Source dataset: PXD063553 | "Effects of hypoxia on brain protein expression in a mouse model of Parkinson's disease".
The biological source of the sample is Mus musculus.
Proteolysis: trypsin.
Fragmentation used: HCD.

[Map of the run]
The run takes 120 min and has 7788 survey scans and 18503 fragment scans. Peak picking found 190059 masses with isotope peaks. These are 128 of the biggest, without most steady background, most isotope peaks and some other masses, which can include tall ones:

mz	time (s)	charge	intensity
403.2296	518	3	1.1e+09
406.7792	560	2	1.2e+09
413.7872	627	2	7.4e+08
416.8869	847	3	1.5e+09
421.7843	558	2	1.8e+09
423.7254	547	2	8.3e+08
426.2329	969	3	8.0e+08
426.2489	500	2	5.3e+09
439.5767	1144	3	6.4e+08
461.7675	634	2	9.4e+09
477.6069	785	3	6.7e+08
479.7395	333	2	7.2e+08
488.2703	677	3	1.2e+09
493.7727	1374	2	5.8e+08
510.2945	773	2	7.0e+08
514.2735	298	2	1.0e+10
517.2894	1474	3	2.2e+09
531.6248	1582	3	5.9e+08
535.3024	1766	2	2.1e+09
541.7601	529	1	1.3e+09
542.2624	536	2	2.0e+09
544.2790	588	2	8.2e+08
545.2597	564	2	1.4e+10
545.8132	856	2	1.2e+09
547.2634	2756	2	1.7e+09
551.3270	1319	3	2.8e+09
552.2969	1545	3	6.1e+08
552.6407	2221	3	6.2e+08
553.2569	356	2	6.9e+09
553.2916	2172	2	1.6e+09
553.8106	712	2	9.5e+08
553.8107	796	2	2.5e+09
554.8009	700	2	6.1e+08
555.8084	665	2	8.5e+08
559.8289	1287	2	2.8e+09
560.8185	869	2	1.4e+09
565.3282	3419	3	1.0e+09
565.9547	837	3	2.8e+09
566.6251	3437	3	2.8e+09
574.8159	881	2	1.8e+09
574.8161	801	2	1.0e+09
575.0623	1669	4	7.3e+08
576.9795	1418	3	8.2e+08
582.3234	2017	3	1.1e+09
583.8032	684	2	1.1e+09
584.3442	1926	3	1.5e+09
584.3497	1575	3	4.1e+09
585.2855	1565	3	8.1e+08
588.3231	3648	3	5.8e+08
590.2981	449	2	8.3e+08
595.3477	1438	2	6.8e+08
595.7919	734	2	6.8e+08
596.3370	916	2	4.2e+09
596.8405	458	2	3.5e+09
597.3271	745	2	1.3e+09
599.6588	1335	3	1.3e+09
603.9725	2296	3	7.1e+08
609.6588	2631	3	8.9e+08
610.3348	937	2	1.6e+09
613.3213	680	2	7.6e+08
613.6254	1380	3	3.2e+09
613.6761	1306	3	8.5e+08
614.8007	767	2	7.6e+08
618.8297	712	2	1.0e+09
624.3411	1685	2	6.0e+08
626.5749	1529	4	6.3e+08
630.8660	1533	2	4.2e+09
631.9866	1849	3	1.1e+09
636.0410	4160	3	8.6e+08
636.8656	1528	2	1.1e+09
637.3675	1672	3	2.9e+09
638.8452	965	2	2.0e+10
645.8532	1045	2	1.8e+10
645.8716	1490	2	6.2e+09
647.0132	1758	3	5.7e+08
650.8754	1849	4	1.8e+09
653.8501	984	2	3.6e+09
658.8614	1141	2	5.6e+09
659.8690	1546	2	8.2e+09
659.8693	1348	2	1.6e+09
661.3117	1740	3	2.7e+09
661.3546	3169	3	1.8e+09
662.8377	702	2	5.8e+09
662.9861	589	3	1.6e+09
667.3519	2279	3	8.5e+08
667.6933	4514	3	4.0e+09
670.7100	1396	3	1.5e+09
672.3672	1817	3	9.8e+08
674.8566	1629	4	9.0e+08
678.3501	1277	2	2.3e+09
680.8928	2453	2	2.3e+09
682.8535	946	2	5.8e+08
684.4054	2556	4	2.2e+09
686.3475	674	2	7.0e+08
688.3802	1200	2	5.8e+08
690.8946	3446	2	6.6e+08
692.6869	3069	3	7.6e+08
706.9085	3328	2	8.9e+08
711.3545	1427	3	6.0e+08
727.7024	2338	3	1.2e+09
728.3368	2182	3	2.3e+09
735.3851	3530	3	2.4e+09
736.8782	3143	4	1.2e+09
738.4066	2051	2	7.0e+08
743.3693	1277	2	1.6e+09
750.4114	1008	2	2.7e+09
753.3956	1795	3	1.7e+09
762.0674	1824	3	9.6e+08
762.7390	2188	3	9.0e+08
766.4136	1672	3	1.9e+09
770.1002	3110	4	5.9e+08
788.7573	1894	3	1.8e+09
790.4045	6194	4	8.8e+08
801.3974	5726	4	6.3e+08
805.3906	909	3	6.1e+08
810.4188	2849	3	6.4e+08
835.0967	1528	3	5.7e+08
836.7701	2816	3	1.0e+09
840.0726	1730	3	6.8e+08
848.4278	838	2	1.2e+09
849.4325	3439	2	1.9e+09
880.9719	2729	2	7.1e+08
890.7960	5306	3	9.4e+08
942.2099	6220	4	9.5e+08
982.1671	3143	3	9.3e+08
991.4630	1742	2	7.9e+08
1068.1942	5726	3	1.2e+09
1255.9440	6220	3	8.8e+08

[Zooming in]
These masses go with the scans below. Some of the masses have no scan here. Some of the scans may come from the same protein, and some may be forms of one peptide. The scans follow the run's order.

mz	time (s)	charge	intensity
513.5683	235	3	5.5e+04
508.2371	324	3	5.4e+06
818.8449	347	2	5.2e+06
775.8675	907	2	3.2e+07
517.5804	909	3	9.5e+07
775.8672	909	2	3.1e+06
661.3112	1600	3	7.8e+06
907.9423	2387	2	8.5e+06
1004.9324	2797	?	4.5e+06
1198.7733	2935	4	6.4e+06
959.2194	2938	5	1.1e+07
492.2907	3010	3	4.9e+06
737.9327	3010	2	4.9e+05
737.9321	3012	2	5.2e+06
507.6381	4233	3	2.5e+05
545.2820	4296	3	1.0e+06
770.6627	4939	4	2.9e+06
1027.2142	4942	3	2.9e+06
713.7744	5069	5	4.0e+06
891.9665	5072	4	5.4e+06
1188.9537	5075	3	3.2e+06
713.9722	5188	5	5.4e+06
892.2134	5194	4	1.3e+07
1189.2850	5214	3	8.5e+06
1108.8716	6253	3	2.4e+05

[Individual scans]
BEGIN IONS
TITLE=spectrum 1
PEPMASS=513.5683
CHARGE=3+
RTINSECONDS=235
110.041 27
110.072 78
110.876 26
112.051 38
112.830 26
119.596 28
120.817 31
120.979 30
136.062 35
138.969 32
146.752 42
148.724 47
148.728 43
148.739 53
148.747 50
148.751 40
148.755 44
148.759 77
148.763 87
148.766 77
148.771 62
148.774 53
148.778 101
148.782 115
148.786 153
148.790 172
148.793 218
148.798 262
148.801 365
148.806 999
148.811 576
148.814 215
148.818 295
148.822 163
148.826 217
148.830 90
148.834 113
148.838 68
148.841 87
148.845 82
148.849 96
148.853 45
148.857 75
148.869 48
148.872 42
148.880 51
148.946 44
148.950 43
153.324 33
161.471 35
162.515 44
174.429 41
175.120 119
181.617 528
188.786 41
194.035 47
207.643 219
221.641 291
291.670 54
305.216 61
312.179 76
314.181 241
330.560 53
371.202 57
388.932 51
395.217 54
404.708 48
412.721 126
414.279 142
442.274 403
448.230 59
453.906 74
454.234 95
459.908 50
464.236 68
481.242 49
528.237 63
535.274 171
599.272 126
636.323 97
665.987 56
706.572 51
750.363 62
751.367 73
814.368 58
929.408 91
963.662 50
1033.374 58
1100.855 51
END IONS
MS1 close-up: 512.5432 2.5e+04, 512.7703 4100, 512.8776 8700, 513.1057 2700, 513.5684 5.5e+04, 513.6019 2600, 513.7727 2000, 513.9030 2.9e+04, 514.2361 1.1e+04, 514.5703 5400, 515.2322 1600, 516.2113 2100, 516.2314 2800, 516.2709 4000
Best candidate: (tmtpro)-HANNTAS(ph)M(ox)HR
Reliability: probable
Alternatives: (tmtpro)-HANNT(ph)ASM(ox)HR - outside chance
Source protein: Cannabinoid receptor 1 (Cnr1, P47746)
Matched peaks for the first candidate: 442.27 b1+ | 221.64 b1++ | 314.18 b3++ | 414.28 a1+ | 599.27 y5-H3PO4+ | 412.72 b5-H2O++ | 175.12 y1+ | 110.07 imm H | 312.18 y2+ | 528.24 y4-H3PO4+ | 305.22 intact tag | 814.37 y7-H3PO4+ | 371.20 b4++ | 395.22 y3-CH4SO+

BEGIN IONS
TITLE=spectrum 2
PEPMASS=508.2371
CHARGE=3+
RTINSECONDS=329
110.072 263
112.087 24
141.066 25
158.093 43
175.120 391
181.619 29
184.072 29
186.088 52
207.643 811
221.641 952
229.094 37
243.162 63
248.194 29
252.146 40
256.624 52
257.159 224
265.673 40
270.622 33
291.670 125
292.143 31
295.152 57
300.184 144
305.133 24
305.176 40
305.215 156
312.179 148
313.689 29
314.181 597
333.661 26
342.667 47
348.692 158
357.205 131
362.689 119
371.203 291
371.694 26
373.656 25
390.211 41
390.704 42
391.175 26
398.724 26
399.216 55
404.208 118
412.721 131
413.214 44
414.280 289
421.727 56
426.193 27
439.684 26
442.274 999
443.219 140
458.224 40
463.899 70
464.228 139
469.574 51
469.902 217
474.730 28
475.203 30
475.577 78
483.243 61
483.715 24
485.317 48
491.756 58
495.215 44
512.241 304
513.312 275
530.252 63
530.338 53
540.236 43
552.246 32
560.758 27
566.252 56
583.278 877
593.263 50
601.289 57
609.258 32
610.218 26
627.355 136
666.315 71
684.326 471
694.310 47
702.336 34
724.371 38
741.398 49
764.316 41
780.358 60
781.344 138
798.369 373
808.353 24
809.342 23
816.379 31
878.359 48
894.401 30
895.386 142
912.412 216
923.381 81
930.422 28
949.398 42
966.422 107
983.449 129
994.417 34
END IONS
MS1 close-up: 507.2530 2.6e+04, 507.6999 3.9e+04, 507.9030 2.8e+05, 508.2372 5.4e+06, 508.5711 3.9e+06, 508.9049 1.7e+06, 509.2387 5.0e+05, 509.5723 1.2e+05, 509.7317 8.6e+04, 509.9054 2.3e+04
Against scan 1, this peptide measures about 15.99 Da lighter. Shared peaks include that scan's b1+, b1++, b3++, b4++, y1+ and y2+.
Best candidate: (tmtpro)-HANNTAS(ph)MHR
Reliability: secure
Source protein: Cannabinoid receptor 1 (Cnr1, P47746)
Matched peaks: 442.27 b1+ | 221.64 b1++ | 583.28 y5-H3PO4+ | 314.18 b3++ | 684.33 y6-H3PO4+ | 175.12 y1+ | 798.37 y7-H3PO4+ | 512.24 y4-H3PO4+ | 371.20 b4++ | 414.28 a1+ | 513.31 b2+ | 110.07 imm H | 257.16 b2++ | 912.41 y8-H3PO4+ | 305.22 intact tag | 312.18 y2+ | 443.22 y3+ | 627.36 b3+ | 412.72 b5-H2O++ | 983.45 y9-H3PO4+ | 362.69 b4-NH3++ | 475.58 precursor-H3PO4+++ | 491.76 b7-H3PO4++ | 295.15 y2-NH3+ | 421.73 b5++ | 186.09 int AN | 256.62 y4-H3PO4++ | 741.40 b4+ | 485.32 a2+ | 342.67 y6-H3PO4++ | 413.21 b5-NH3++ | 158.09 y1-NH3+ | 305.18 b3-H2O++ | 724.37 b4-NH3+ | 229.09 int NN | 292.14 y5-H3PO4++ | 426.19 y3-NH3+ | 610.22 y4+ | 112.09 imm R-NH3

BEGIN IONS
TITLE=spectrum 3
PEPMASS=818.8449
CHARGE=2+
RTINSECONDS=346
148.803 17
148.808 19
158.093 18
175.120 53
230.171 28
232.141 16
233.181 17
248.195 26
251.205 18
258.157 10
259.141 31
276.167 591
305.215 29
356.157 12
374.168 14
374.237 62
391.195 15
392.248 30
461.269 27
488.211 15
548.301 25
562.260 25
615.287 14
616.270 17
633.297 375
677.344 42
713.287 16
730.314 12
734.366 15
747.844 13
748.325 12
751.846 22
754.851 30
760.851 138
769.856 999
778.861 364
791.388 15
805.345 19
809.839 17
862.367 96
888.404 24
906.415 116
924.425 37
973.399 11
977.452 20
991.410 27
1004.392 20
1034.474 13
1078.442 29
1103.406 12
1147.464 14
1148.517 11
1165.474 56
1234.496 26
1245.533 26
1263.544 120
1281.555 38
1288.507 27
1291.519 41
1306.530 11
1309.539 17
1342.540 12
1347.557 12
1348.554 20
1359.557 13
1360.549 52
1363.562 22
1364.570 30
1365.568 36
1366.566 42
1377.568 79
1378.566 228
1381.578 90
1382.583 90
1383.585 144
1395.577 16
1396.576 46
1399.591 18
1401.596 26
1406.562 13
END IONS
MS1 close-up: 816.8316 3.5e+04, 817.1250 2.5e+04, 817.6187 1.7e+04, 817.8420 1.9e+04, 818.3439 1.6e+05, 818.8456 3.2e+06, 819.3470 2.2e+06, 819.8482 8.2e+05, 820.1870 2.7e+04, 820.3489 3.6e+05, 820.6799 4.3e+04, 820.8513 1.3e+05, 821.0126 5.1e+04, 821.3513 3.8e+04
Best candidate: (tmtpro)-S(ph)SSEGGDAGNDTR
Reliability: favoured
Alternatives: (tmtpro)-SS(ph)SEGGDAGNDTR - outside chance
Source protein: Hepatoma-derived growth factor-related protein 3 (Hdgfl3, Q9JMG7)
Matched peaks for the first candidate: 769.86 precursor-H3PO4++ | 276.17 y2+ | 633.30 y6+ | 1263.54 b11-H3PO4+ | 906.42 b7-H3PO4+ | 862.37 y9+ | 1165.47 y12+ | 175.12 y1+ | 677.34 b4-H3PO4+ | 259.14 y2-NH3+ | 305.22 intact tag | 1078.44 y11+ | 991.41 y10+ | 461.27 b2-H3PO4+ | 562.26 y5+ | 548.30 b3-H3PO4+ | 1004.39 b7+ | 977.45 b8-H3PO4+ | 805.35 y8+ | 158.09 y1-NH3+ | 809.84 precursor-H2O++ | 616.27 y6-NH3+ | 791.39 b6-H3PO4+ | 488.21 y4-NH3+ | 734.37 b5-H3PO4+ | 391.20 y3+ | 1147.46 y12-H2O+ | 374.17 y3-NH3+ | 615.29 y6-H2O+ | 1034.47 b9-H3PO4+ | 748.33 y7+ | 730.31 y7-H2O+ | 1148.52 b10-H3PO4+ | 973.40 y10-H2O+ | 258.16 y2-H2O+

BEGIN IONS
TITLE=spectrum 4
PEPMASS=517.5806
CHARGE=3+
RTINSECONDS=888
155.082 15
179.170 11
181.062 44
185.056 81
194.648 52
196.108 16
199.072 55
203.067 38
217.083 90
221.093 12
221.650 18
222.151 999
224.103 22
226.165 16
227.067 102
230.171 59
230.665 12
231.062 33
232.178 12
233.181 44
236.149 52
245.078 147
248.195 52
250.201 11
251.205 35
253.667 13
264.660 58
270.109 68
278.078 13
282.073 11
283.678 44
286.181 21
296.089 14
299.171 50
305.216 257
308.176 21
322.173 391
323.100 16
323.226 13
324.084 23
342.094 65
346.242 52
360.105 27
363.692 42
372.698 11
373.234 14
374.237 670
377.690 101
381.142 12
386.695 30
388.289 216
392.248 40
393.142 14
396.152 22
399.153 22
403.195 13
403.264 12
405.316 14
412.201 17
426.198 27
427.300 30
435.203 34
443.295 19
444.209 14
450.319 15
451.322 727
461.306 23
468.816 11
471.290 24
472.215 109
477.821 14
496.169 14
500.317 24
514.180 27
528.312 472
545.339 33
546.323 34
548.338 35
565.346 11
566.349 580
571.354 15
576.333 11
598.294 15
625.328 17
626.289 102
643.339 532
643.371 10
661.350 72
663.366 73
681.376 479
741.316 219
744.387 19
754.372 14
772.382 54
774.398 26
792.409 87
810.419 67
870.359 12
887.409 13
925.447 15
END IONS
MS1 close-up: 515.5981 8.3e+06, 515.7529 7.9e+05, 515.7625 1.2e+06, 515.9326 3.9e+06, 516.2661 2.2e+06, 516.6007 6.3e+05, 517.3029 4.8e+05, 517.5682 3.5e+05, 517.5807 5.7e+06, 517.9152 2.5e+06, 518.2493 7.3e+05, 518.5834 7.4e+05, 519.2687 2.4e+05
Best candidate: (tmtpro)-S(ph)PGDEDDK(tmtpro)
Reliability: secure
Source protein: Hepatoma-derived growth factor-related protein 3 (Hdgfl3, Q9JMG7)
Matched peaks: 451.32 y1+ | 566.35 y2+ | 643.34 b4-H3PO4+ | 681.38 y3+ | 528.31 b3-H3PO4+ | 305.22 intact tag | 741.32 b4+ | 245.08 int DE | 472.22 b1+ | 227.07 int DE-H2O | 626.29 b3+ | 217.08 int DE-CO | 792.41 y4-H2O+ | 663.37 y3-H2O+ | 270.11 int PGD | 810.42 y4+ | 342.09 int DED-H2O | 772.38 b5-H3PO4+ | 283.68 y2++ | 203.07 int DD-CO | 548.34 y2-H2O+ | 231.06 int DD | 514.18 int PGDED | 360.11 int DED | 471.29 b2-H3PO4+ | 399.15 int PGDE | 226.17 y1++ | 155.08 int PG | 598.29 a3+ | 925.45 y5+ | 887.41 b6-H3PO4+ | 870.36 b5+

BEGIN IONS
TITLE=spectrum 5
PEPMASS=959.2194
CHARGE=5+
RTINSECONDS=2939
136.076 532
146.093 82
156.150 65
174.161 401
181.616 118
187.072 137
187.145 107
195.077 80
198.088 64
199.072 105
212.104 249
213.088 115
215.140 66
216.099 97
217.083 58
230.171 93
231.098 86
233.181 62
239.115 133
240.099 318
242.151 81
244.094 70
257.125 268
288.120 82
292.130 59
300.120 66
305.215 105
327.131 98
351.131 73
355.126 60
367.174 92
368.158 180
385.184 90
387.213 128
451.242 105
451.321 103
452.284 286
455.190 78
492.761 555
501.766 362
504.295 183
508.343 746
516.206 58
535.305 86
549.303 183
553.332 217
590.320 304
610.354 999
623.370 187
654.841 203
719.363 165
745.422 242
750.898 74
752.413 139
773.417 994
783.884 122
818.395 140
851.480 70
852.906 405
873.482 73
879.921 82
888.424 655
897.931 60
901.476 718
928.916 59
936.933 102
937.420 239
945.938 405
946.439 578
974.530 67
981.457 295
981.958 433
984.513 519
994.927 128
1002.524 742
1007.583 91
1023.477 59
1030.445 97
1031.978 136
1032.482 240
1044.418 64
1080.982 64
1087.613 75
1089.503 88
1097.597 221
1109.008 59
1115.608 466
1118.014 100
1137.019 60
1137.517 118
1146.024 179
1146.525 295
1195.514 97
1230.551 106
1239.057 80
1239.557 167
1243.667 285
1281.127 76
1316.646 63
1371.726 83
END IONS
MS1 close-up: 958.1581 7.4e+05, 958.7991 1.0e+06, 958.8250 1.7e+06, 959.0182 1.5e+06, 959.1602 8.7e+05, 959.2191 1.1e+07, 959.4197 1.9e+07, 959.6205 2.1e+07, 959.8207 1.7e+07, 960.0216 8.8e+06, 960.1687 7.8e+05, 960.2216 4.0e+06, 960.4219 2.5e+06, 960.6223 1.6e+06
Best candidate: (tmtpro)-FTGYQTIQQQSSSETEGEGGNTADAS(ph)S(ph)EEEGDRVEDGK(tmtpro)
Reliability: probable
Source protein: Hepatoma-derived growth factor-related protein 3 (Hdgfl3, Q9JMG7)
Matched peaks: 610.35 b3+ | 773.42 b4+ | 508.34 y2+ | 1002.52 b6+ | 901.48 b5+ | 136.08 imm Y | 984.51 b6-H2O+ | 1115.61 b7+ | 590.32 y8++ | 452.28 b1+ | 1243.67 b8+ | 257.13 int QQ | 745.42 a4+ | 937.42 y14-H3PO4++ | 1097.60 b7-H2O+ | 553.33 b2+ | 654.84 y9++ | 623.37 y3+ | 504.30 y6++ | 719.36 y10++ | 818.40 y12-H3PO4++ | 752.41 y4+ | 187.07 int EG | 994.93 y15-H3PO4++ | 783.88 y11++ | 213.09 int ET-H2O | 187.15 int TI-CO | 199.07 int SE-H2O | 305.22 intact tag | 451.32 y1+ | 1030.45 y16-H3PO4++ | 216.10 int QS | 1007.58 y6+ | 385.18 int QQQ | 231.10 int ET | 1371.73 b9+ | 288.12 int TEG | 242.15 int IQ | 1087.61 a7+ | 873.48 a5+ | 851.48 y5+ | 244.09 int GEG | 974.53 a6+ | 215.14 int TI | 198.09 int QS-H2O | 292.13 int YQ | 217.08 int SE

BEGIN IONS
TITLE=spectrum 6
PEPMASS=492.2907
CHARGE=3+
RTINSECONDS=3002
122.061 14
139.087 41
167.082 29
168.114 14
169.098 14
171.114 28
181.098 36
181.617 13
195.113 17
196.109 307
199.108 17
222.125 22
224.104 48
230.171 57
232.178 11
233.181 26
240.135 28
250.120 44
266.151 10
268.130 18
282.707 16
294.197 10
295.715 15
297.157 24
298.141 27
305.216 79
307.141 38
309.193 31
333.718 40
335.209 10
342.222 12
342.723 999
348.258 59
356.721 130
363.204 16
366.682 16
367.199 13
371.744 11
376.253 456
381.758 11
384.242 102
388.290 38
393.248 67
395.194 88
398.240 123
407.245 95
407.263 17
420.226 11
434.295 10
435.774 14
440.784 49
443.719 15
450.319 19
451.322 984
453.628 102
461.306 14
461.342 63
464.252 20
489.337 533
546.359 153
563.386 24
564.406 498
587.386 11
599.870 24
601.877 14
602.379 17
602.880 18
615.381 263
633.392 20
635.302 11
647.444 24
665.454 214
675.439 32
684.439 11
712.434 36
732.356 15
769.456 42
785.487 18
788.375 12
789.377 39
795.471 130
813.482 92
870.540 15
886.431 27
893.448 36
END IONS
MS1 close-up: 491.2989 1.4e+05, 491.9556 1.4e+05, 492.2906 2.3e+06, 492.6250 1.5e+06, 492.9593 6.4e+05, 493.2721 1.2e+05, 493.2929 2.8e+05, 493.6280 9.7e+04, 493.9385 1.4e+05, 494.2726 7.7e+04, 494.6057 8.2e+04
Best candidate: (tmtpro)-ALGS(ph)PTLK(tmtpro)
Reliability: secure
Source protein: Protein FAM110B (Fam110b, Q8C739)
Matched peaks: 451.32 y1+ | 489.34 b2+ | 564.41 y2+ | 376.25 b1+ | 615.38 b4-H3PO4+ | 665.45 y3+ | 546.36 b3+ | 813.48 b6-H3PO4+ | 305.22 intact tag | 461.34 a2+ | 348.26 a1+ | 181.10 int PT-H2O | 712.43 b5-H3PO4+ | 893.45 b6-H2O+ | 171.11 int LG | 647.44 y3-H2O+ | 199.11 int PT | 282.71 y2++ | 381.76 y4++ | 434.30 y1-NH3+

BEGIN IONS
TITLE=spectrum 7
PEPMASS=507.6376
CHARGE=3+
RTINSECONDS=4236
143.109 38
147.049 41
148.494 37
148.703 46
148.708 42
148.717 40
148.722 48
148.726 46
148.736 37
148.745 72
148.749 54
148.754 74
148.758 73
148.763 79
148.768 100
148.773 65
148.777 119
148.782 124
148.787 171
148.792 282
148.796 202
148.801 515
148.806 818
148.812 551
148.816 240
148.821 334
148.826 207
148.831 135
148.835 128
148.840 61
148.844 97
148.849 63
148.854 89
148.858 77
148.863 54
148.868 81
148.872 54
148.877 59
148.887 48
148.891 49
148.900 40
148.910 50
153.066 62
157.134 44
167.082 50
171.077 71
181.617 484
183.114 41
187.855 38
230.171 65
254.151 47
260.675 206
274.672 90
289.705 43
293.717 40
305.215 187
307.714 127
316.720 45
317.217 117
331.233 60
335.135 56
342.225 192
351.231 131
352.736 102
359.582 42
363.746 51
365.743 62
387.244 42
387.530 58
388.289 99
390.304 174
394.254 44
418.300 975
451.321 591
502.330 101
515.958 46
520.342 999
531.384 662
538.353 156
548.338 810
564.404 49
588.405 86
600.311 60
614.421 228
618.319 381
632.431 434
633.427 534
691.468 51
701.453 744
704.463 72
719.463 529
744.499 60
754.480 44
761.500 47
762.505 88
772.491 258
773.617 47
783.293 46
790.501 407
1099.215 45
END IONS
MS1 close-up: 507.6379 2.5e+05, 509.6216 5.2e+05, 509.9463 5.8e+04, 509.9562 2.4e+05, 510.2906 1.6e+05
Best candidate: (tmtpro)-LLTSALS(ph)K(tmtpro)
Reliability: probable
Matched peaks: 520.34 y2-H3PO4+ | 418.30 b1+ | 701.45 b4-H2O+ | 531.38 b2+ | 451.32 y1+ | 633.43 y3-H3PO4+ | 719.46 b4+ | 632.43 b3+ | 790.50 b5+ | 618.32 y2+ | 772.49 b5-H2O+ | 614.42 b3-H2O+ | 260.68 y2-H3PO4++ | 305.22 intact tag | 390.30 a1+ | 317.22 y3-H3PO4++ | 352.74 y4-H3PO4++ | 762.51 a5+ | 704.46 y4-H3PO4+ | 600.31 y2-H2O+ | 691.47 a4+

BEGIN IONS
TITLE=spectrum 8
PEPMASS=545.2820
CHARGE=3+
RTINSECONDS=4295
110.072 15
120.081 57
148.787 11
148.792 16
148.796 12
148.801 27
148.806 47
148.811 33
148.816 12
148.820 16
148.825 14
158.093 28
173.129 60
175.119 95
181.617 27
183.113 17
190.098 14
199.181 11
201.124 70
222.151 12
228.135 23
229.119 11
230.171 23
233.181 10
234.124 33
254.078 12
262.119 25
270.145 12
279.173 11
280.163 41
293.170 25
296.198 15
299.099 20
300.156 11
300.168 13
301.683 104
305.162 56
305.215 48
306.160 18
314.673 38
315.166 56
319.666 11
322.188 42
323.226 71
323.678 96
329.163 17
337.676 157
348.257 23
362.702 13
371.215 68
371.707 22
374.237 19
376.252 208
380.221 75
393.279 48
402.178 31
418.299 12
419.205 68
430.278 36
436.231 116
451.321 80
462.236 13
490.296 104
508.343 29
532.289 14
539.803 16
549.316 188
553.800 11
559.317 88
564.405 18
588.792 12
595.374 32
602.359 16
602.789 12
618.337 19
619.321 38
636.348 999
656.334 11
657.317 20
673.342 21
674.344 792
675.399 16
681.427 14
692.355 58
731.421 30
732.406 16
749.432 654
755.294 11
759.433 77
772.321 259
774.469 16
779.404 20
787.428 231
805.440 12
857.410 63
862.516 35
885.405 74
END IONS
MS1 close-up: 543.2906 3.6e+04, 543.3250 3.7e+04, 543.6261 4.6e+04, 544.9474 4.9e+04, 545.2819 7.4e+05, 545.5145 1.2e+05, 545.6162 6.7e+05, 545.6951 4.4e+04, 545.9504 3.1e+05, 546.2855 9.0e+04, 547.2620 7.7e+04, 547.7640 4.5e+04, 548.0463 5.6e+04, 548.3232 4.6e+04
Best candidate: (tmtpro)-ANS(ph)DIISLNFR
Reliability: secure
Source protein: Protein FAM110B (Fam110b, Q8C739)
Matched peaks: 636.35 y5+ | 674.34 b4-H3PO4+ | 749.43 y6+ | 772.32 b4+ | 787.43 b5-H3PO4+ | 376.25 b1+ | 549.32 y4+ | 436.23 y3+ | 490.30 b2+ | 175.12 y1+ | 559.32 b3-H3PO4+ | 885.41 b5+ | 201.12 int IS | 419.21 y3-NH3+ | 857.41 a5+ | 173.13 int IS-CO | 120.08 imm F | 315.17 int SLN | 305.16 y2-NH3+ | 305.22 intact tag | 322.19 y2+ | 619.32 y5-NH3+ | 862.52 y7+ | 234.12 int NF-CO | 731.42 y6-H2O+ | 158.09 y1-NH3+ | 262.12 int NF | 348.26 a1+ | 228.14 int LN | 618.34 y5-H2O+ | 183.11 int IS-H2O | 732.41 y6-NH3+ | 532.29 y4-NH3+ | 462.24 int SLNF | 229.12 int DI | 755.29 b4-NH3+

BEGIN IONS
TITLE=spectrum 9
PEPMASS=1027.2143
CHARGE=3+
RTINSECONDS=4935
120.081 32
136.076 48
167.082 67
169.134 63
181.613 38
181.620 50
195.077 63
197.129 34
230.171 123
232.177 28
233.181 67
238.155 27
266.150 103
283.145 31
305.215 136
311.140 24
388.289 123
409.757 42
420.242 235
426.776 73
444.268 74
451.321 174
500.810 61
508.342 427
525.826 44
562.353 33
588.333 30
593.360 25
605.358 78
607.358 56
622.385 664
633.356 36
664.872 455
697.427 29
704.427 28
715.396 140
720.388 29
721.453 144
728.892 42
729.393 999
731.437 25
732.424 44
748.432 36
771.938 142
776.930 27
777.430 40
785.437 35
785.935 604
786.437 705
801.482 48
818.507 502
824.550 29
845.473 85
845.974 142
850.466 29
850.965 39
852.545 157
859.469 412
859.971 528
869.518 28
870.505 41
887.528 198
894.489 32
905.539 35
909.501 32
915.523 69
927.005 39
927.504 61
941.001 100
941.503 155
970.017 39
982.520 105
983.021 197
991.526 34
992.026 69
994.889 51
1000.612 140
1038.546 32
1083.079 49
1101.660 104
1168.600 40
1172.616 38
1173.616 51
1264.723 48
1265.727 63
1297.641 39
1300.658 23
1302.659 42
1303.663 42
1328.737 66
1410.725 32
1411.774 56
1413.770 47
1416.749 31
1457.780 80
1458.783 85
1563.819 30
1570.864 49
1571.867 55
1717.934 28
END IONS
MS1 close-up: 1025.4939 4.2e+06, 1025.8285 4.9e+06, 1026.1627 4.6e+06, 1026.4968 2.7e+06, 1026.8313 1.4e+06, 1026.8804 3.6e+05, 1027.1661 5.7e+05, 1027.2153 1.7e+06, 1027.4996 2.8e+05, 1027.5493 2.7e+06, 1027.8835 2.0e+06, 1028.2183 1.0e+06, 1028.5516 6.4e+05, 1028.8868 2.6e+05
Best candidate: (tmtpro)-DK(tmtpro)PTYDEIFYTLS(ph)PVNGK(tmtpro)
Reliability: secure
Source protein: EH domain-containing protein 1 (Ehd1, Q9WVK4)
Matched peaks: 729.39 b7++ | 786.44 b8++ isotope | 622.39 y3+ | 785.94 b8++ | 859.97 b9++ isotope | 818.51 y5+ | 664.87 b6++ | 508.34 y2+ | 859.47 b9++ | 420.24 b1+ | 887.53 y6-H3PO4+ | 983.02 b11-H2O++ isotope | 451.32 y1+ | 852.55 b2+ | 941.50 b10++ isotope | 721.45 y4+ | 1000.61 y7-H3PO4+ | 305.22 intact tag | 982.52 b11-H2O++ | 1101.66 y8-H3PO4+ | 941.00 b10++ | 1458.78 b7+ isotope | 1457.78 b7+ | 605.36 y3-NH3+ | 444.27 y6-H3PO4++ | 426.78 b2++ | 992.03 b11++ isotope | 1328.74 b6+ | 169.13 int PV-CO | 1265.73 y9-H3PO4+ isotope | 500.81 y7-H3PO4++ | 607.36 b5++ | 1571.87 b8+ isotope | 1570.86 b8+ | 1264.72 y9-H3PO4+ | 801.48 y5-NH3+ | 136.08 imm Y | 525.83 b4++ | 409.76 y5++ | 777.43 b8-H2O++ isotope | 850.97 b9-H2O++ isotope | 991.53 b11++ | 197.13 int PV | 120.08 imm F | 283.15 int FY-CO | 720.39 b7-H2O++ | 850.47 b9-H2O++ | 824.55 a2+ | 704.43 y4-NH3+ | 1717.93 b9+ | 776.93 b8-H2O++ | 311.14 int FY

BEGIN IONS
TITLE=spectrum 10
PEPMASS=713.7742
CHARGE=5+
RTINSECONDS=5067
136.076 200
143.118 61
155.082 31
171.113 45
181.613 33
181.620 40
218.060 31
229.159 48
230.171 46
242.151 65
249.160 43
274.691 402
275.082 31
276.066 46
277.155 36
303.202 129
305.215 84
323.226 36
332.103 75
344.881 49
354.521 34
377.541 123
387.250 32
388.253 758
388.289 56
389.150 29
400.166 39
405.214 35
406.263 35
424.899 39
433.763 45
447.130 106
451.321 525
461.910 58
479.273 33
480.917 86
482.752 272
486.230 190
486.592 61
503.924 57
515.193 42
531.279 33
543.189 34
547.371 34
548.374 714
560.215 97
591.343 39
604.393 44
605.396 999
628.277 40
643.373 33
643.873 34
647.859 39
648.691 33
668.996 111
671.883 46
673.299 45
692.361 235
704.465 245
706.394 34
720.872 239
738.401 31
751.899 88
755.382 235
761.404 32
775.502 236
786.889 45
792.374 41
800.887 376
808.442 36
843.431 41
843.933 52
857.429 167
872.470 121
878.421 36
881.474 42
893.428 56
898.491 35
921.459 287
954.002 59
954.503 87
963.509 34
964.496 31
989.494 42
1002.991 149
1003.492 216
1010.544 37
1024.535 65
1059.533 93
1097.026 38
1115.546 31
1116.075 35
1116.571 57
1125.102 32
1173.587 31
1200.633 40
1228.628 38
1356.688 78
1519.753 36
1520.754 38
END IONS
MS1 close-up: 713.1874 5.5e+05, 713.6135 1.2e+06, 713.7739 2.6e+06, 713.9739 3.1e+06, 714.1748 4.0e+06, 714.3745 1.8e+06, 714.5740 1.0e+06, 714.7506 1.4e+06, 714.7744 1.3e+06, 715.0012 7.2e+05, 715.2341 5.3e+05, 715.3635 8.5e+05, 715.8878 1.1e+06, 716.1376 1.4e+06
Best candidate: (tmtpro)-T(ph)PPQRPPPQGC(cam)LQYILDC(cam)NGIAVGPK(tmtpro)
Reliability: secure
Source protein: Isoform IIb of Synapsin-2 (Syn2, Q64332-2)
Matched peaks: 605.40 y3+ | 388.25 y5++ | 548.37 y2+ | 451.32 y1+ | 274.69 y2++ | 800.89 b11++ | 921.46 b13++ | 482.75 b5++ | 704.47 y4+ | 720.87 b10++ | 775.50 y5+ | 692.36 b9++ | 1003.49 b14++ isotope | 136.08 imm Y | 486.23 b1+ | 857.43 b12++ | 1002.99 b14++ | 303.20 y3++ | 872.47 b13-H3PO4++ | 447.13 int DC(cam)NG | 1059.53 b15++ | 751.90 b11-H3PO4++ | 954.50 b14-H3PO4++ isotope | 305.22 intact tag | 332.10 int C(cam)NG | 242.15 int LQ | 143.12 int GI-CO | 954.00 b14-H3PO4++ | 1116.57 b16++ isotope | 276.07 int DC(cam) | 671.88 b10-H3PO4++ | 171.11 int GI | 433.76 b5-H3PO4++ | 249.16 int YI-CO | 792.37 b11-NH3++ | 1010.54 b15-H3PO4++ | 277.16 int YI | 808.44 b12-H3PO4++ | 1116.08 b16++ | 405.21 int LQY | 643.87 b9-H3PO4++ isotope | 643.37 b9-H3PO4++ | 479.27 int PPQR | 531.28 b6++ | 155.08 int GP | 1173.59 b17++ | 275.08 int C(cam)N | 218.06 int GC(cam) | 964.50 b5+ | 389.15 int LDC(cam)

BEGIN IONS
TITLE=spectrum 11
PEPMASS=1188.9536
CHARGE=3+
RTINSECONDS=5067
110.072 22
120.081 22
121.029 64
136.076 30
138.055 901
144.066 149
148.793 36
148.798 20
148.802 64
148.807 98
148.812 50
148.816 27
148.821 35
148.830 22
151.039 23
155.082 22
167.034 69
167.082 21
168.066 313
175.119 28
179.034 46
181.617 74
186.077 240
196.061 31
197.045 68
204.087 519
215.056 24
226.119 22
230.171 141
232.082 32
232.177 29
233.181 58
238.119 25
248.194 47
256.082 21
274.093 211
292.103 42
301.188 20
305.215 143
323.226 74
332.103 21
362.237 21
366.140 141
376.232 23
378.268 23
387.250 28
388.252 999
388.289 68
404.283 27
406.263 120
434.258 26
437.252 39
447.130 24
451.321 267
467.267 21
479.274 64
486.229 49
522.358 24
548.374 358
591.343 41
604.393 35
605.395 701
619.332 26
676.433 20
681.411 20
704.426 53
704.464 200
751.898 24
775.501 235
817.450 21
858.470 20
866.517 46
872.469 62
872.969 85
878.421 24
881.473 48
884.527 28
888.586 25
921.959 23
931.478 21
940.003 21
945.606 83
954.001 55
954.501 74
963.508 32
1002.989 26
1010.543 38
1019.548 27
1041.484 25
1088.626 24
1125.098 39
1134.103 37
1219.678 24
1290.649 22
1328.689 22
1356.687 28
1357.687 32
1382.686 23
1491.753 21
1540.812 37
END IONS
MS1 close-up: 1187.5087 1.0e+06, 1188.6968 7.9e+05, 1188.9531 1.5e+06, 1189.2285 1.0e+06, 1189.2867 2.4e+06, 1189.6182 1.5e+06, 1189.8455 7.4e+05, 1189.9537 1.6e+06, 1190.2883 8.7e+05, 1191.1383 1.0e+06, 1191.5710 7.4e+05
The same neutral mass as scan 10, at another charge and at about the same time. Recurring here: that scan's b1+, b14++, y1+, y2+, y3+, y4+, y5+ and y5++.
Best candidate: (tmtpro)-T(ph)PPQRPPPQGC(cam)LQYILDC(cam)NGIAVGPK(tmtpro)
Reliability: probable
Alternatives: (tmtpro)-TPPQRPPPQGC(cam)LQY(ph)ILDC(cam)NGIAVGPK(tmtpro) - outside chance
Source protein: Isoform IIb of Synapsin-2 (Syn2, Q64332-2)
Matched peaks for the first candidate: 388.25 y5++ | 605.40 y3+ | 548.37 y2+ | 451.32 y1+ | 775.50 y5+ | 704.46 y4+ | 305.22 intact tag | 872.97 b13-H3PO4++ isotope | 945.61 y7+ | 954.50 b14-H3PO4++ isotope | 479.27 int PPQR | 872.47 b13-H3PO4++ | 954.00 b14-H3PO4++ | 486.23 b1+ | 866.52 b5-H3PO4+ | 1010.54 b15-H3PO4++ | 136.08 imm Y | 1002.99 b14++ | 619.33 b8-H2O++ | 888.59 y6+ | 1219.68 y9+ | 751.90 b11-H3PO4++ | 447.13 int DC(cam)NG | 332.10 int C(cam)NG

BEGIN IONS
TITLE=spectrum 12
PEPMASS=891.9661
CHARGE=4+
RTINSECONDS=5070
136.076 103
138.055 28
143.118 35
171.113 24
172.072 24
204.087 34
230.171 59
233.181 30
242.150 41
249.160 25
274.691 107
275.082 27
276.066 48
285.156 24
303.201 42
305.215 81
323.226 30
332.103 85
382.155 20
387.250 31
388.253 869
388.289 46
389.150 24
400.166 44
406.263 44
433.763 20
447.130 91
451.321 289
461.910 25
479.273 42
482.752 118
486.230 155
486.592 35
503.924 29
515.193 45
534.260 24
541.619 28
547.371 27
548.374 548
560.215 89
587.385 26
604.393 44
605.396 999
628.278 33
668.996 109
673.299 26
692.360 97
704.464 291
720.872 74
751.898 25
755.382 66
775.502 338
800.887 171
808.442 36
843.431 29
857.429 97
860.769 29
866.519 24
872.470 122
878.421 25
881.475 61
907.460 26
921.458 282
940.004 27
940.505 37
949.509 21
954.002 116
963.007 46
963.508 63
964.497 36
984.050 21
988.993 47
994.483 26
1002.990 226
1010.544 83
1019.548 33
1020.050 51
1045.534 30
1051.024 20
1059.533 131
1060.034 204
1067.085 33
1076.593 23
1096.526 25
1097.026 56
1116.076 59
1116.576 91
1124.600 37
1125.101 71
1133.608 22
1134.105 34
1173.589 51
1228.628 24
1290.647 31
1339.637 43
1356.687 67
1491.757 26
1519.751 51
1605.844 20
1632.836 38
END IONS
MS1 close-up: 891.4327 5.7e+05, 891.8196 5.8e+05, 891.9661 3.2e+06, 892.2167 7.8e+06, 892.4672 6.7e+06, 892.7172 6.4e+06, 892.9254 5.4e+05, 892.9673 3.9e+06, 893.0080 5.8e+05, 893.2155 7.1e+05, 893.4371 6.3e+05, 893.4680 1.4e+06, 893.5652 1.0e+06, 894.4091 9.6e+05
The same neutral mass as scan 10, at another charge and at about the same time. Shared peaks include scan 10's y1+, y2+, y2++, y3+, y3++, y4+, y5+ and y5++.
Best candidate: (tmtpro)-T(ph)PPQRPPPQGC(cam)LQYILDC(cam)NGIAVGPK(tmtpro)
Reliability: secure
Source protein: Isoform IIb of Synapsin-2 (Syn2, Q64332-2)
Matched peaks: 605.40 y3+ | 388.25 y5++ | 548.37 y2+ | 775.50 y5+ | 704.46 y4+ | 451.32 y1+ | 921.46 b13++ | 1002.99 b14++ | 1060.03 b15++ isotope | 800.89 b11++ | 486.23 b1+ | 1059.53 b15++ | 872.47 b13-H3PO4++ | 482.75 b5++ | 954.00 b14-H3PO4++ | 274.69 y2++ | 136.08 imm Y | 692.36 b9++ | 857.43 b12++ | 447.13 int DC(cam)NG | 1116.58 b16++ isotope | 332.10 int C(cam)NG | 1010.54 b15-H3PO4++ | 305.22 intact tag | 720.87 b10++ | 1125.10 b17-H3PO4++ isotope | 1116.08 b16++ | 1173.59 b17++ | 276.07 int DC(cam) | 479.27 int PPQR | 303.20 y3++ | 242.15 int LQ | 1124.60 b17-H3PO4++ | 964.50 b5+ | 808.44 b12-H3PO4++ | 143.12 int GI-CO | 1067.09 b16-H3PO4++ | 275.08 int C(cam)N | 587.39 y3-H2O+ | 994.48 b14-NH3++ | 751.90 b11-H3PO4++ | 866.52 b5-H3PO4+ | 285.16 int NGI | 172.07 int NG | 389.15 int LDC(cam) | 171.11 int GI | 1051.02 b15-NH3++ | 433.76 b5-H3PO4++

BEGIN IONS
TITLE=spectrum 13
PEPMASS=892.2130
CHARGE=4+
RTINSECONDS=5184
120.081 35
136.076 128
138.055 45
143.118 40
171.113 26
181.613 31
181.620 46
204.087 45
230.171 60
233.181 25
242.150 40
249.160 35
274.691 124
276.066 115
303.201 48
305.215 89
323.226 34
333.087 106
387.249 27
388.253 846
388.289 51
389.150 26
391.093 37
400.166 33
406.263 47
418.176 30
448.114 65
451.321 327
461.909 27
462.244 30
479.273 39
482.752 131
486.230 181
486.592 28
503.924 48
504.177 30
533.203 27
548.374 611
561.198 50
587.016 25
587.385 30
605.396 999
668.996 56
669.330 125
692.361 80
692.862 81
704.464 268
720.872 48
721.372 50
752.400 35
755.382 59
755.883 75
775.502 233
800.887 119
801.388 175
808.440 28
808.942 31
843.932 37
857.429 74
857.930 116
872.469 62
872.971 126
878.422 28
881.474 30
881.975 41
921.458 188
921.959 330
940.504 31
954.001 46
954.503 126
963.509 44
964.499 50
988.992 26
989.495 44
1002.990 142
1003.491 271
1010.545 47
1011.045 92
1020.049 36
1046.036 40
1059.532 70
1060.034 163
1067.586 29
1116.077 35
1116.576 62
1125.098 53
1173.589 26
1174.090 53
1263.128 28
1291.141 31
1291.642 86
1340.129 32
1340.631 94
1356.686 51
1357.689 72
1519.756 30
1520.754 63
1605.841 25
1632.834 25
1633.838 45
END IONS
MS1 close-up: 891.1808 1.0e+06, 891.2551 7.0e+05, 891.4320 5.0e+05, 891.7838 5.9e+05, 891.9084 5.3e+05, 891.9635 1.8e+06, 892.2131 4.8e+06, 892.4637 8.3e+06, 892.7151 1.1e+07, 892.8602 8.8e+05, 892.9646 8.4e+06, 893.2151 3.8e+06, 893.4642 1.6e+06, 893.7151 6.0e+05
Compared with scan 11, the neutral mass is about 0.98 Da heavier. The peaks in common include scan 11's b1+, b14++, y1+, y2+, y3+, y4+, y5+ and y5++.
Best candidate: (tmtpro)-T(ph)PPQRPPPQGC(cam)LQYILDC(cam)N(deam)GIAVGPK(tmtpro)
Reliability: probable
Source protein: Isoform IIb of Synapsin-2 (Syn2, Q64332-2)
Matched peaks: 605.40 y3+ | 388.25 y5++ | 548.37 y2+ | 921.96 b13++ isotope | 451.32 y1+ | 1003.49 b14++ isotope | 704.46 y4+ | 775.50 y5+ | 921.46 b13++ | 486.23 b1+ | 801.39 b11++ isotope | 1060.03 b15++ isotope | 1002.99 b14++ | 482.75 b5++ | 136.08 imm Y | 872.97 b13-H3PO4++ isotope | 274.69 y2++ | 800.89 b11++ | 857.93 b12++ isotope | 276.07 int DC(cam) | 333.09 int C(cam)N(deam)G | 1011.05 b15-H3PO4++ isotope | 305.22 intact tag | 692.86 b9++ isotope | 692.36 b9++ | 857.43 b12++ | 1059.53 b15++ | 448.11 int DC(cam)N(deam)G | 1116.58 b16++ isotope | 872.47 b13-H3PO4++ | 1174.09 b17++ isotope | 964.50 b5+ | 721.37 b10++ isotope | 303.20 y3++ | 720.87 b10++ | 1010.55 b15-H3PO4++ | 954.00 b14-H3PO4++ | 143.12 int GI-CO | 242.15 int LQ | 479.27 int PPQR | 391.09 int DC(cam)N(deam) | 1116.08 b16++ | 808.94 b12-H3PO4++ isotope | 587.39 y3-H2O+ | 504.18 int LDC(cam)N(deam) | 808.44 b12-H3PO4++ | 389.15 int LDC(cam) | 1173.59 b17++ | 171.11 int GI

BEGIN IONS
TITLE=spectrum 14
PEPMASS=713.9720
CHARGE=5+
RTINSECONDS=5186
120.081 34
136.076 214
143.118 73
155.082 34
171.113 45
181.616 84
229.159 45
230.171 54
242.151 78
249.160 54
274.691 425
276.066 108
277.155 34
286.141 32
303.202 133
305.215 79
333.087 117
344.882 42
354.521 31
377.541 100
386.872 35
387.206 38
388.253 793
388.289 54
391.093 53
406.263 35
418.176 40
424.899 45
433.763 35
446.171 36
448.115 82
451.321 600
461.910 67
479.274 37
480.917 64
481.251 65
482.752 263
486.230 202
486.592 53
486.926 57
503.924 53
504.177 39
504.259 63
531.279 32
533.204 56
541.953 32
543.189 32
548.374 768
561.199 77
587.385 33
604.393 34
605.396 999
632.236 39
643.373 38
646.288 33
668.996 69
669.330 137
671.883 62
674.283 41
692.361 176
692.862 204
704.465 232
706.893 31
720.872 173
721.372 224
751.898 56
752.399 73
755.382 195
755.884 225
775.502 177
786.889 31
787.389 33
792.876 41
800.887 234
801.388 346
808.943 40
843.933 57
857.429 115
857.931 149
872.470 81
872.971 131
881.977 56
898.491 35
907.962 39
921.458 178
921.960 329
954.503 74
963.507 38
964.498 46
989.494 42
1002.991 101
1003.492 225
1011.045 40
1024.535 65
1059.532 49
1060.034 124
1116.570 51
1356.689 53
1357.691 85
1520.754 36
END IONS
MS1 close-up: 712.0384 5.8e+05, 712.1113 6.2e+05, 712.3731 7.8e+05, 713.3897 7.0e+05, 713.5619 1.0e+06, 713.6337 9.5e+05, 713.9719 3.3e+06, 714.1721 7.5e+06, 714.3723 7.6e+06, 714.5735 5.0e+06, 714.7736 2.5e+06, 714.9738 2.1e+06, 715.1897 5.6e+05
The same neutral mass as scan 13, in a different charge state and at about the same time. Recurring here: that scan's y1+, y2+, y2++, y3+, y3++, y4+, y5+ and y5++.
Best candidate: (tmtpro)-T(ph)PPQRPPPQGC(cam)LQYILDC(cam)N(deam)GIAVGPK(tmtpro)
Reliability: favoured
Alternatives: (tmtpro)-T(ph)PPQRPPPQGC(cam)LQ(deam)YILDC(cam)NGIAVGPK(tmtpro) - outside chance
Source protein: Isoform IIb of Synapsin-2 (Syn2, Q64332-2)
Matched peaks for the first candidate: 605.40 y3+ | 388.25 y5++ | 548.37 y2+ | 451.32 y1+ | 274.69 y2++ | 801.39 b11++ isotope | 921.96 b13++ isotope | 482.75 b5++ | 800.89 b11++ | 704.47 y4+ | 1003.49 b14++ isotope | 721.37 b10++ isotope | 136.08 imm Y | 692.86 b9++ isotope | 486.23 b1+ | 921.46 b13++ | 775.50 y5+ | 692.36 b9++ | 720.87 b10++ | 857.93 b12++ isotope | 303.20 y3++ | 872.97 b13-H3PO4++ isotope | 333.09 int C(cam)N(deam)G | 857.43 b12++ | 276.07 int DC(cam) | 1002.99 b14++ | 448.12 int DC(cam)N(deam)G | 872.47 b13-H3PO4++ | 305.22 intact tag | 242.15 int LQ | 752.40 b11-H3PO4++ isotope | 143.12 int GI-CO | 671.88 b10-H3PO4++ | 751.90 b11-H3PO4++ | 249.16 int YI-CO | 391.09 int DC(cam)N(deam) | 1059.53 b15++ | 964.50 b5+ | 171.11 int GI | 504.18 int LDC(cam)N(deam) | 643.37 b9-H3PO4++ | 479.27 int PPQR | 446.17 int C(cam)N(deam)GI | 433.76 b5-H3PO4++ | 277.16 int YI | 155.08 int GP | 587.39 y3-H2O+ | 531.28 b6++ | 286.14 int N(deam)GI

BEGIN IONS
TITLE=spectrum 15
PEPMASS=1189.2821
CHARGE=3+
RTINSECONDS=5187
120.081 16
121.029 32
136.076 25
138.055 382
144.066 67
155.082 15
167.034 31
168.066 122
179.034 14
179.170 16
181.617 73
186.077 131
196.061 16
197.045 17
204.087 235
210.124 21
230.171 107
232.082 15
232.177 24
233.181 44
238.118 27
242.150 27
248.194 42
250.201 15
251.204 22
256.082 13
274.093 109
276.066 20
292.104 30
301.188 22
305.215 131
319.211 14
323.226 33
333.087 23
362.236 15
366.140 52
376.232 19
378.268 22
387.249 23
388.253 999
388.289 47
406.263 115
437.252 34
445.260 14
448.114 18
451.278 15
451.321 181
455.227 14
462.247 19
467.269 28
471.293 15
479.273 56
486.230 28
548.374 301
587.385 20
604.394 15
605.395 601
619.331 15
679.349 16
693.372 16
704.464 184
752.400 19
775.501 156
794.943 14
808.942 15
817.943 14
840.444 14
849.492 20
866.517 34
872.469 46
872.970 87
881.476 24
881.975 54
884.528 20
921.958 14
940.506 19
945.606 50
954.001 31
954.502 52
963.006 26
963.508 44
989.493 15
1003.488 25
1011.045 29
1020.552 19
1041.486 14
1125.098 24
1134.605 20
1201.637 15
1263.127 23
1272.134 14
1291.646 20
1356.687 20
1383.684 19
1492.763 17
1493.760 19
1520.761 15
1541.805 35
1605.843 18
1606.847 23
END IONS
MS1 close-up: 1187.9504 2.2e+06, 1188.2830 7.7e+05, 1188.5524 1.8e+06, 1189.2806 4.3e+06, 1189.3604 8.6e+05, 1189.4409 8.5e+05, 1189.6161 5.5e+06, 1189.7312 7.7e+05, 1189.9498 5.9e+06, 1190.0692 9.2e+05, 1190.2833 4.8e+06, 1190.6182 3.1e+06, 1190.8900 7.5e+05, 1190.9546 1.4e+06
Same neutral mass as scan 13, at another charge and at about the same time. A modification may sit on another residue here, which would move the fragments between the two sites. Shared peaks include scan 13's b1+, y1+, y2+, y3+, y4+, y5+ and y5++.
Best candidate: (tmtpro)-T(ph)PPQRPPPQ(deam)GC(cam)LQYILDC(cam)NGIAVGPK(tmtpro)
Reliability: favoured
Alternatives: (tmtpro)-T(ph)PPQRPPPQGC(cam)LQ(deam)YILDC(cam)NGIAVGPK(tmtpro) - outside chance; (tmtpro)-T(ph)PPQ(deam)RPPPQGC(cam)LQYILDC(cam)NGIAVGPK(tmtpro) - outside chance
Source protein: Isoform IIb of Synapsin-2 (Syn2, Q64332-2)
Matched peaks for the first candidate: 388.25 y5++ | 605.40 y3+ | 548.37 y2+ | 704.46 y4+ | 451.32 y1+ | 775.50 y5+ | 305.22 intact tag | 872.97 b13-H3PO4++ | 479.27 int PPQR | 954.50 b14-H3PO4++ | 945.61 y7+ | 866.52 b5-H3PO4+ | 486.23 b1+ | 242.15 int LQ | 136.08 imm Y | 1003.49 b14++ | 1125.10 b17-H3PO4++ | 587.39 y3-H2O+ | 276.07 int DC(cam) | 619.33 b8-H2O++ | 155.08 int GP | 921.96 b13++

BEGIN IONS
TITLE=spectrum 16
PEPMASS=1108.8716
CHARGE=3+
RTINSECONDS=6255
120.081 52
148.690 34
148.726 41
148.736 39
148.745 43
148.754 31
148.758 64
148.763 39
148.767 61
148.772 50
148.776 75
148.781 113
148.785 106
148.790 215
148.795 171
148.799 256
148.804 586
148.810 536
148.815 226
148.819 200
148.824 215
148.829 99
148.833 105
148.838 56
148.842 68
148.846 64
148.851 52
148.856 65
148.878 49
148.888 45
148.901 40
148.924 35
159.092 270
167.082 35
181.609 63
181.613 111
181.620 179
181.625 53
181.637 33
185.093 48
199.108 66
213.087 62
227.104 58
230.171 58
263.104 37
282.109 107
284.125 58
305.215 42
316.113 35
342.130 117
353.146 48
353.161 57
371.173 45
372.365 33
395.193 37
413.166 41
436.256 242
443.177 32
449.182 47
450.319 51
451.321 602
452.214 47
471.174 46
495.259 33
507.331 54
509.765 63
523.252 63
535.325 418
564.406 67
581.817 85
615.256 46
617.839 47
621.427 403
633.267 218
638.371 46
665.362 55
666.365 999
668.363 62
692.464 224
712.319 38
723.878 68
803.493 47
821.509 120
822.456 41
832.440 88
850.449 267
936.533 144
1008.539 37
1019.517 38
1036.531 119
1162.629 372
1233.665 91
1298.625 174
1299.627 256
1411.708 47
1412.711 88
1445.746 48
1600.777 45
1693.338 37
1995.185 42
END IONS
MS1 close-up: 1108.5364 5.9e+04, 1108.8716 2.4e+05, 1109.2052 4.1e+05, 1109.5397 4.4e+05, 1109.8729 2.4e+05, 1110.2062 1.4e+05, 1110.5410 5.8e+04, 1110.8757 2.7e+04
Best candidate: (tmtpro)-MVMPSWFDLMGLS(ph)PDAPEDEAGIK(tmtpro)
Reliability: secure
Source protein: Acyl-protein thioesterase 2 (Lypla2, Q9WTL7)
Matched peaks: 666.37 b3+ | 451.32 y1+ | 535.33 b2+ | 621.43 y3+ | 1162.63 y8+ | 159.09 imm W | 850.45 b5+ | 1299.63 b8+ isotope | 436.26 b1+ | 692.46 y4+ | 633.27 int PSWFD | 1298.63 b8+ | 936.53 y6+ | 821.51 y5+ | 1036.53 b6+ | 342.13 int PED | 1233.67 y9+ | 832.44 b5-H2O+ | 581.82 y8++ | 564.41 y2+ | 199.11 int PE-CO | 213.09 int PD | 284.13 int PDA | 227.10 int PE | 353.16 int PSW-H2O | 507.33 a2+ | 120.08 imm F | 1445.75 y11+ | 185.09 int PS | 1411.71 b9+ | 449.18 int WFD | 803.49 y5-H2O+ | 638.37 a3+ | 471.17 int PEDE | 371.17 int PSW | 305.22 intact tag | 413.17 int DAPE | 822.46 a5+ | 263.10 int FD | 1008.54 a6+ | 316.11 int DEA | 167.08 int PS-H2O

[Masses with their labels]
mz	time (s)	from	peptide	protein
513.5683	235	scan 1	(tmtpro)-HANNTAS(ph)M(ox)HR (site uncertain)	Cnr1
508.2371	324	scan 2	(tmtpro)-HANNTAS(ph)MHR	Cnr1
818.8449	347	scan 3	(tmtpro)-S(ph)SSEGGDAGNDTR (site uncertain)	Hdgfl3
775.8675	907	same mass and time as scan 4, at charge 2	(tmtpro)-S(ph)PGDEDDK(tmtpro)	Hdgfl3
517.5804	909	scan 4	(tmtpro)-S(ph)PGDEDDK(tmtpro)	Hdgfl3
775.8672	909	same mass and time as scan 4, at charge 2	(tmtpro)-S(ph)PGDEDDK(tmtpro)	Hdgfl3
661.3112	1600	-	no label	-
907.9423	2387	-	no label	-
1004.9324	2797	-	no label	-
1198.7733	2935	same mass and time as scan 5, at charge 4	(tmtpro)-FTGYQTIQQQSSSETEGEGGNTADAS(ph)S(ph)EEEGDRVEDGK(tmtpro)	Hdgfl3
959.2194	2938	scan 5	(tmtpro)-FTGYQTIQQQSSSETEGEGGNTADAS(ph)S(ph)EEEGDRVEDGK(tmtpro)	Hdgfl3
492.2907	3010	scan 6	(tmtpro)-ALGS(ph)PTLK(tmtpro)	Fam110b
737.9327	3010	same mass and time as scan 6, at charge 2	(tmtpro)-ALGS(ph)PTLK(tmtpro)	Fam110b
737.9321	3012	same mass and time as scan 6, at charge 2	(tmtpro)-ALGS(ph)PTLK(tmtpro)	Fam110b
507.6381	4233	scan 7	(tmtpro)-LLTSALS(ph)K(tmtpro)	-
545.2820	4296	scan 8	(tmtpro)-ANS(ph)DIISLNFR	Fam110b
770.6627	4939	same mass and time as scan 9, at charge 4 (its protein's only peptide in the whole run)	(tmtpro)-DK(tmtpro)PTYDEIFYTLS(ph)PVNGK(tmtpro)	Ehd1 (rests on one peptide)
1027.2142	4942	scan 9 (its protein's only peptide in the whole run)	(tmtpro)-DK(tmtpro)PTYDEIFYTLS(ph)PVNGK(tmtpro)	Ehd1 (rests on one peptide)
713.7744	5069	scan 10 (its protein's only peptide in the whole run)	(tmtpro)-T(ph)PPQRPPPQGC(cam)LQYILDC(cam)NGIAVGPK(tmtpro)	Syn2 (rests on one peptide)
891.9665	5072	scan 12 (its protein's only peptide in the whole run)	(tmtpro)-T(ph)PPQRPPPQGC(cam)LQYILDC(cam)NGIAVGPK(tmtpro)	Syn2 (rests on one peptide)
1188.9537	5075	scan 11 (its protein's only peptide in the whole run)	(tmtpro)-T(ph)PPQRPPPQGC(cam)LQYILDC(cam)NGIAVGPK(tmtpro) (site uncertain)	Syn2 (rests on one peptide)
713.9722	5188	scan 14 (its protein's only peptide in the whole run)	(tmtpro)-T(ph)PPQRPPPQGC(cam)LQYILDC(cam)N(deam)GIAVGPK(tmtpro) (uncertain)	Syn2 (rests on one peptide)
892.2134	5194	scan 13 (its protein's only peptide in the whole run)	(tmtpro)-T(ph)PPQRPPPQGC(cam)LQYILDC(cam)N(deam)GIAVGPK(tmtpro)	Syn2 (rests on one peptide)
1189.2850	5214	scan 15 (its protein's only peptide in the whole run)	(tmtpro)-T(ph)PPQRPPPQ(deam)GC(cam)LQYILDC(cam)NGIAVGPK(tmtpro) (uncertain)	Syn2 (rests on one peptide)
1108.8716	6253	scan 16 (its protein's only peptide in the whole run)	(tmtpro)-MVMPSWFDLMGLS(ph)PDAPEDEAGIK(tmtpro)	Lypla2 (rests on one peptide)

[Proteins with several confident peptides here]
- Scans 3, 4 and 5: 3 peptides of Hepatoma-derived growth factor-related protein 3 (Hdgfl3, Q9JMG7). These scans cover residues 96-133, 161-168 and 177-189 of its 202 residues.
- Scans 6 and 8: 2 peptides of Protein FAM110B (Fam110b, Q8C739). These scans cover residues 92-99 and 295-305 of its 366 residues.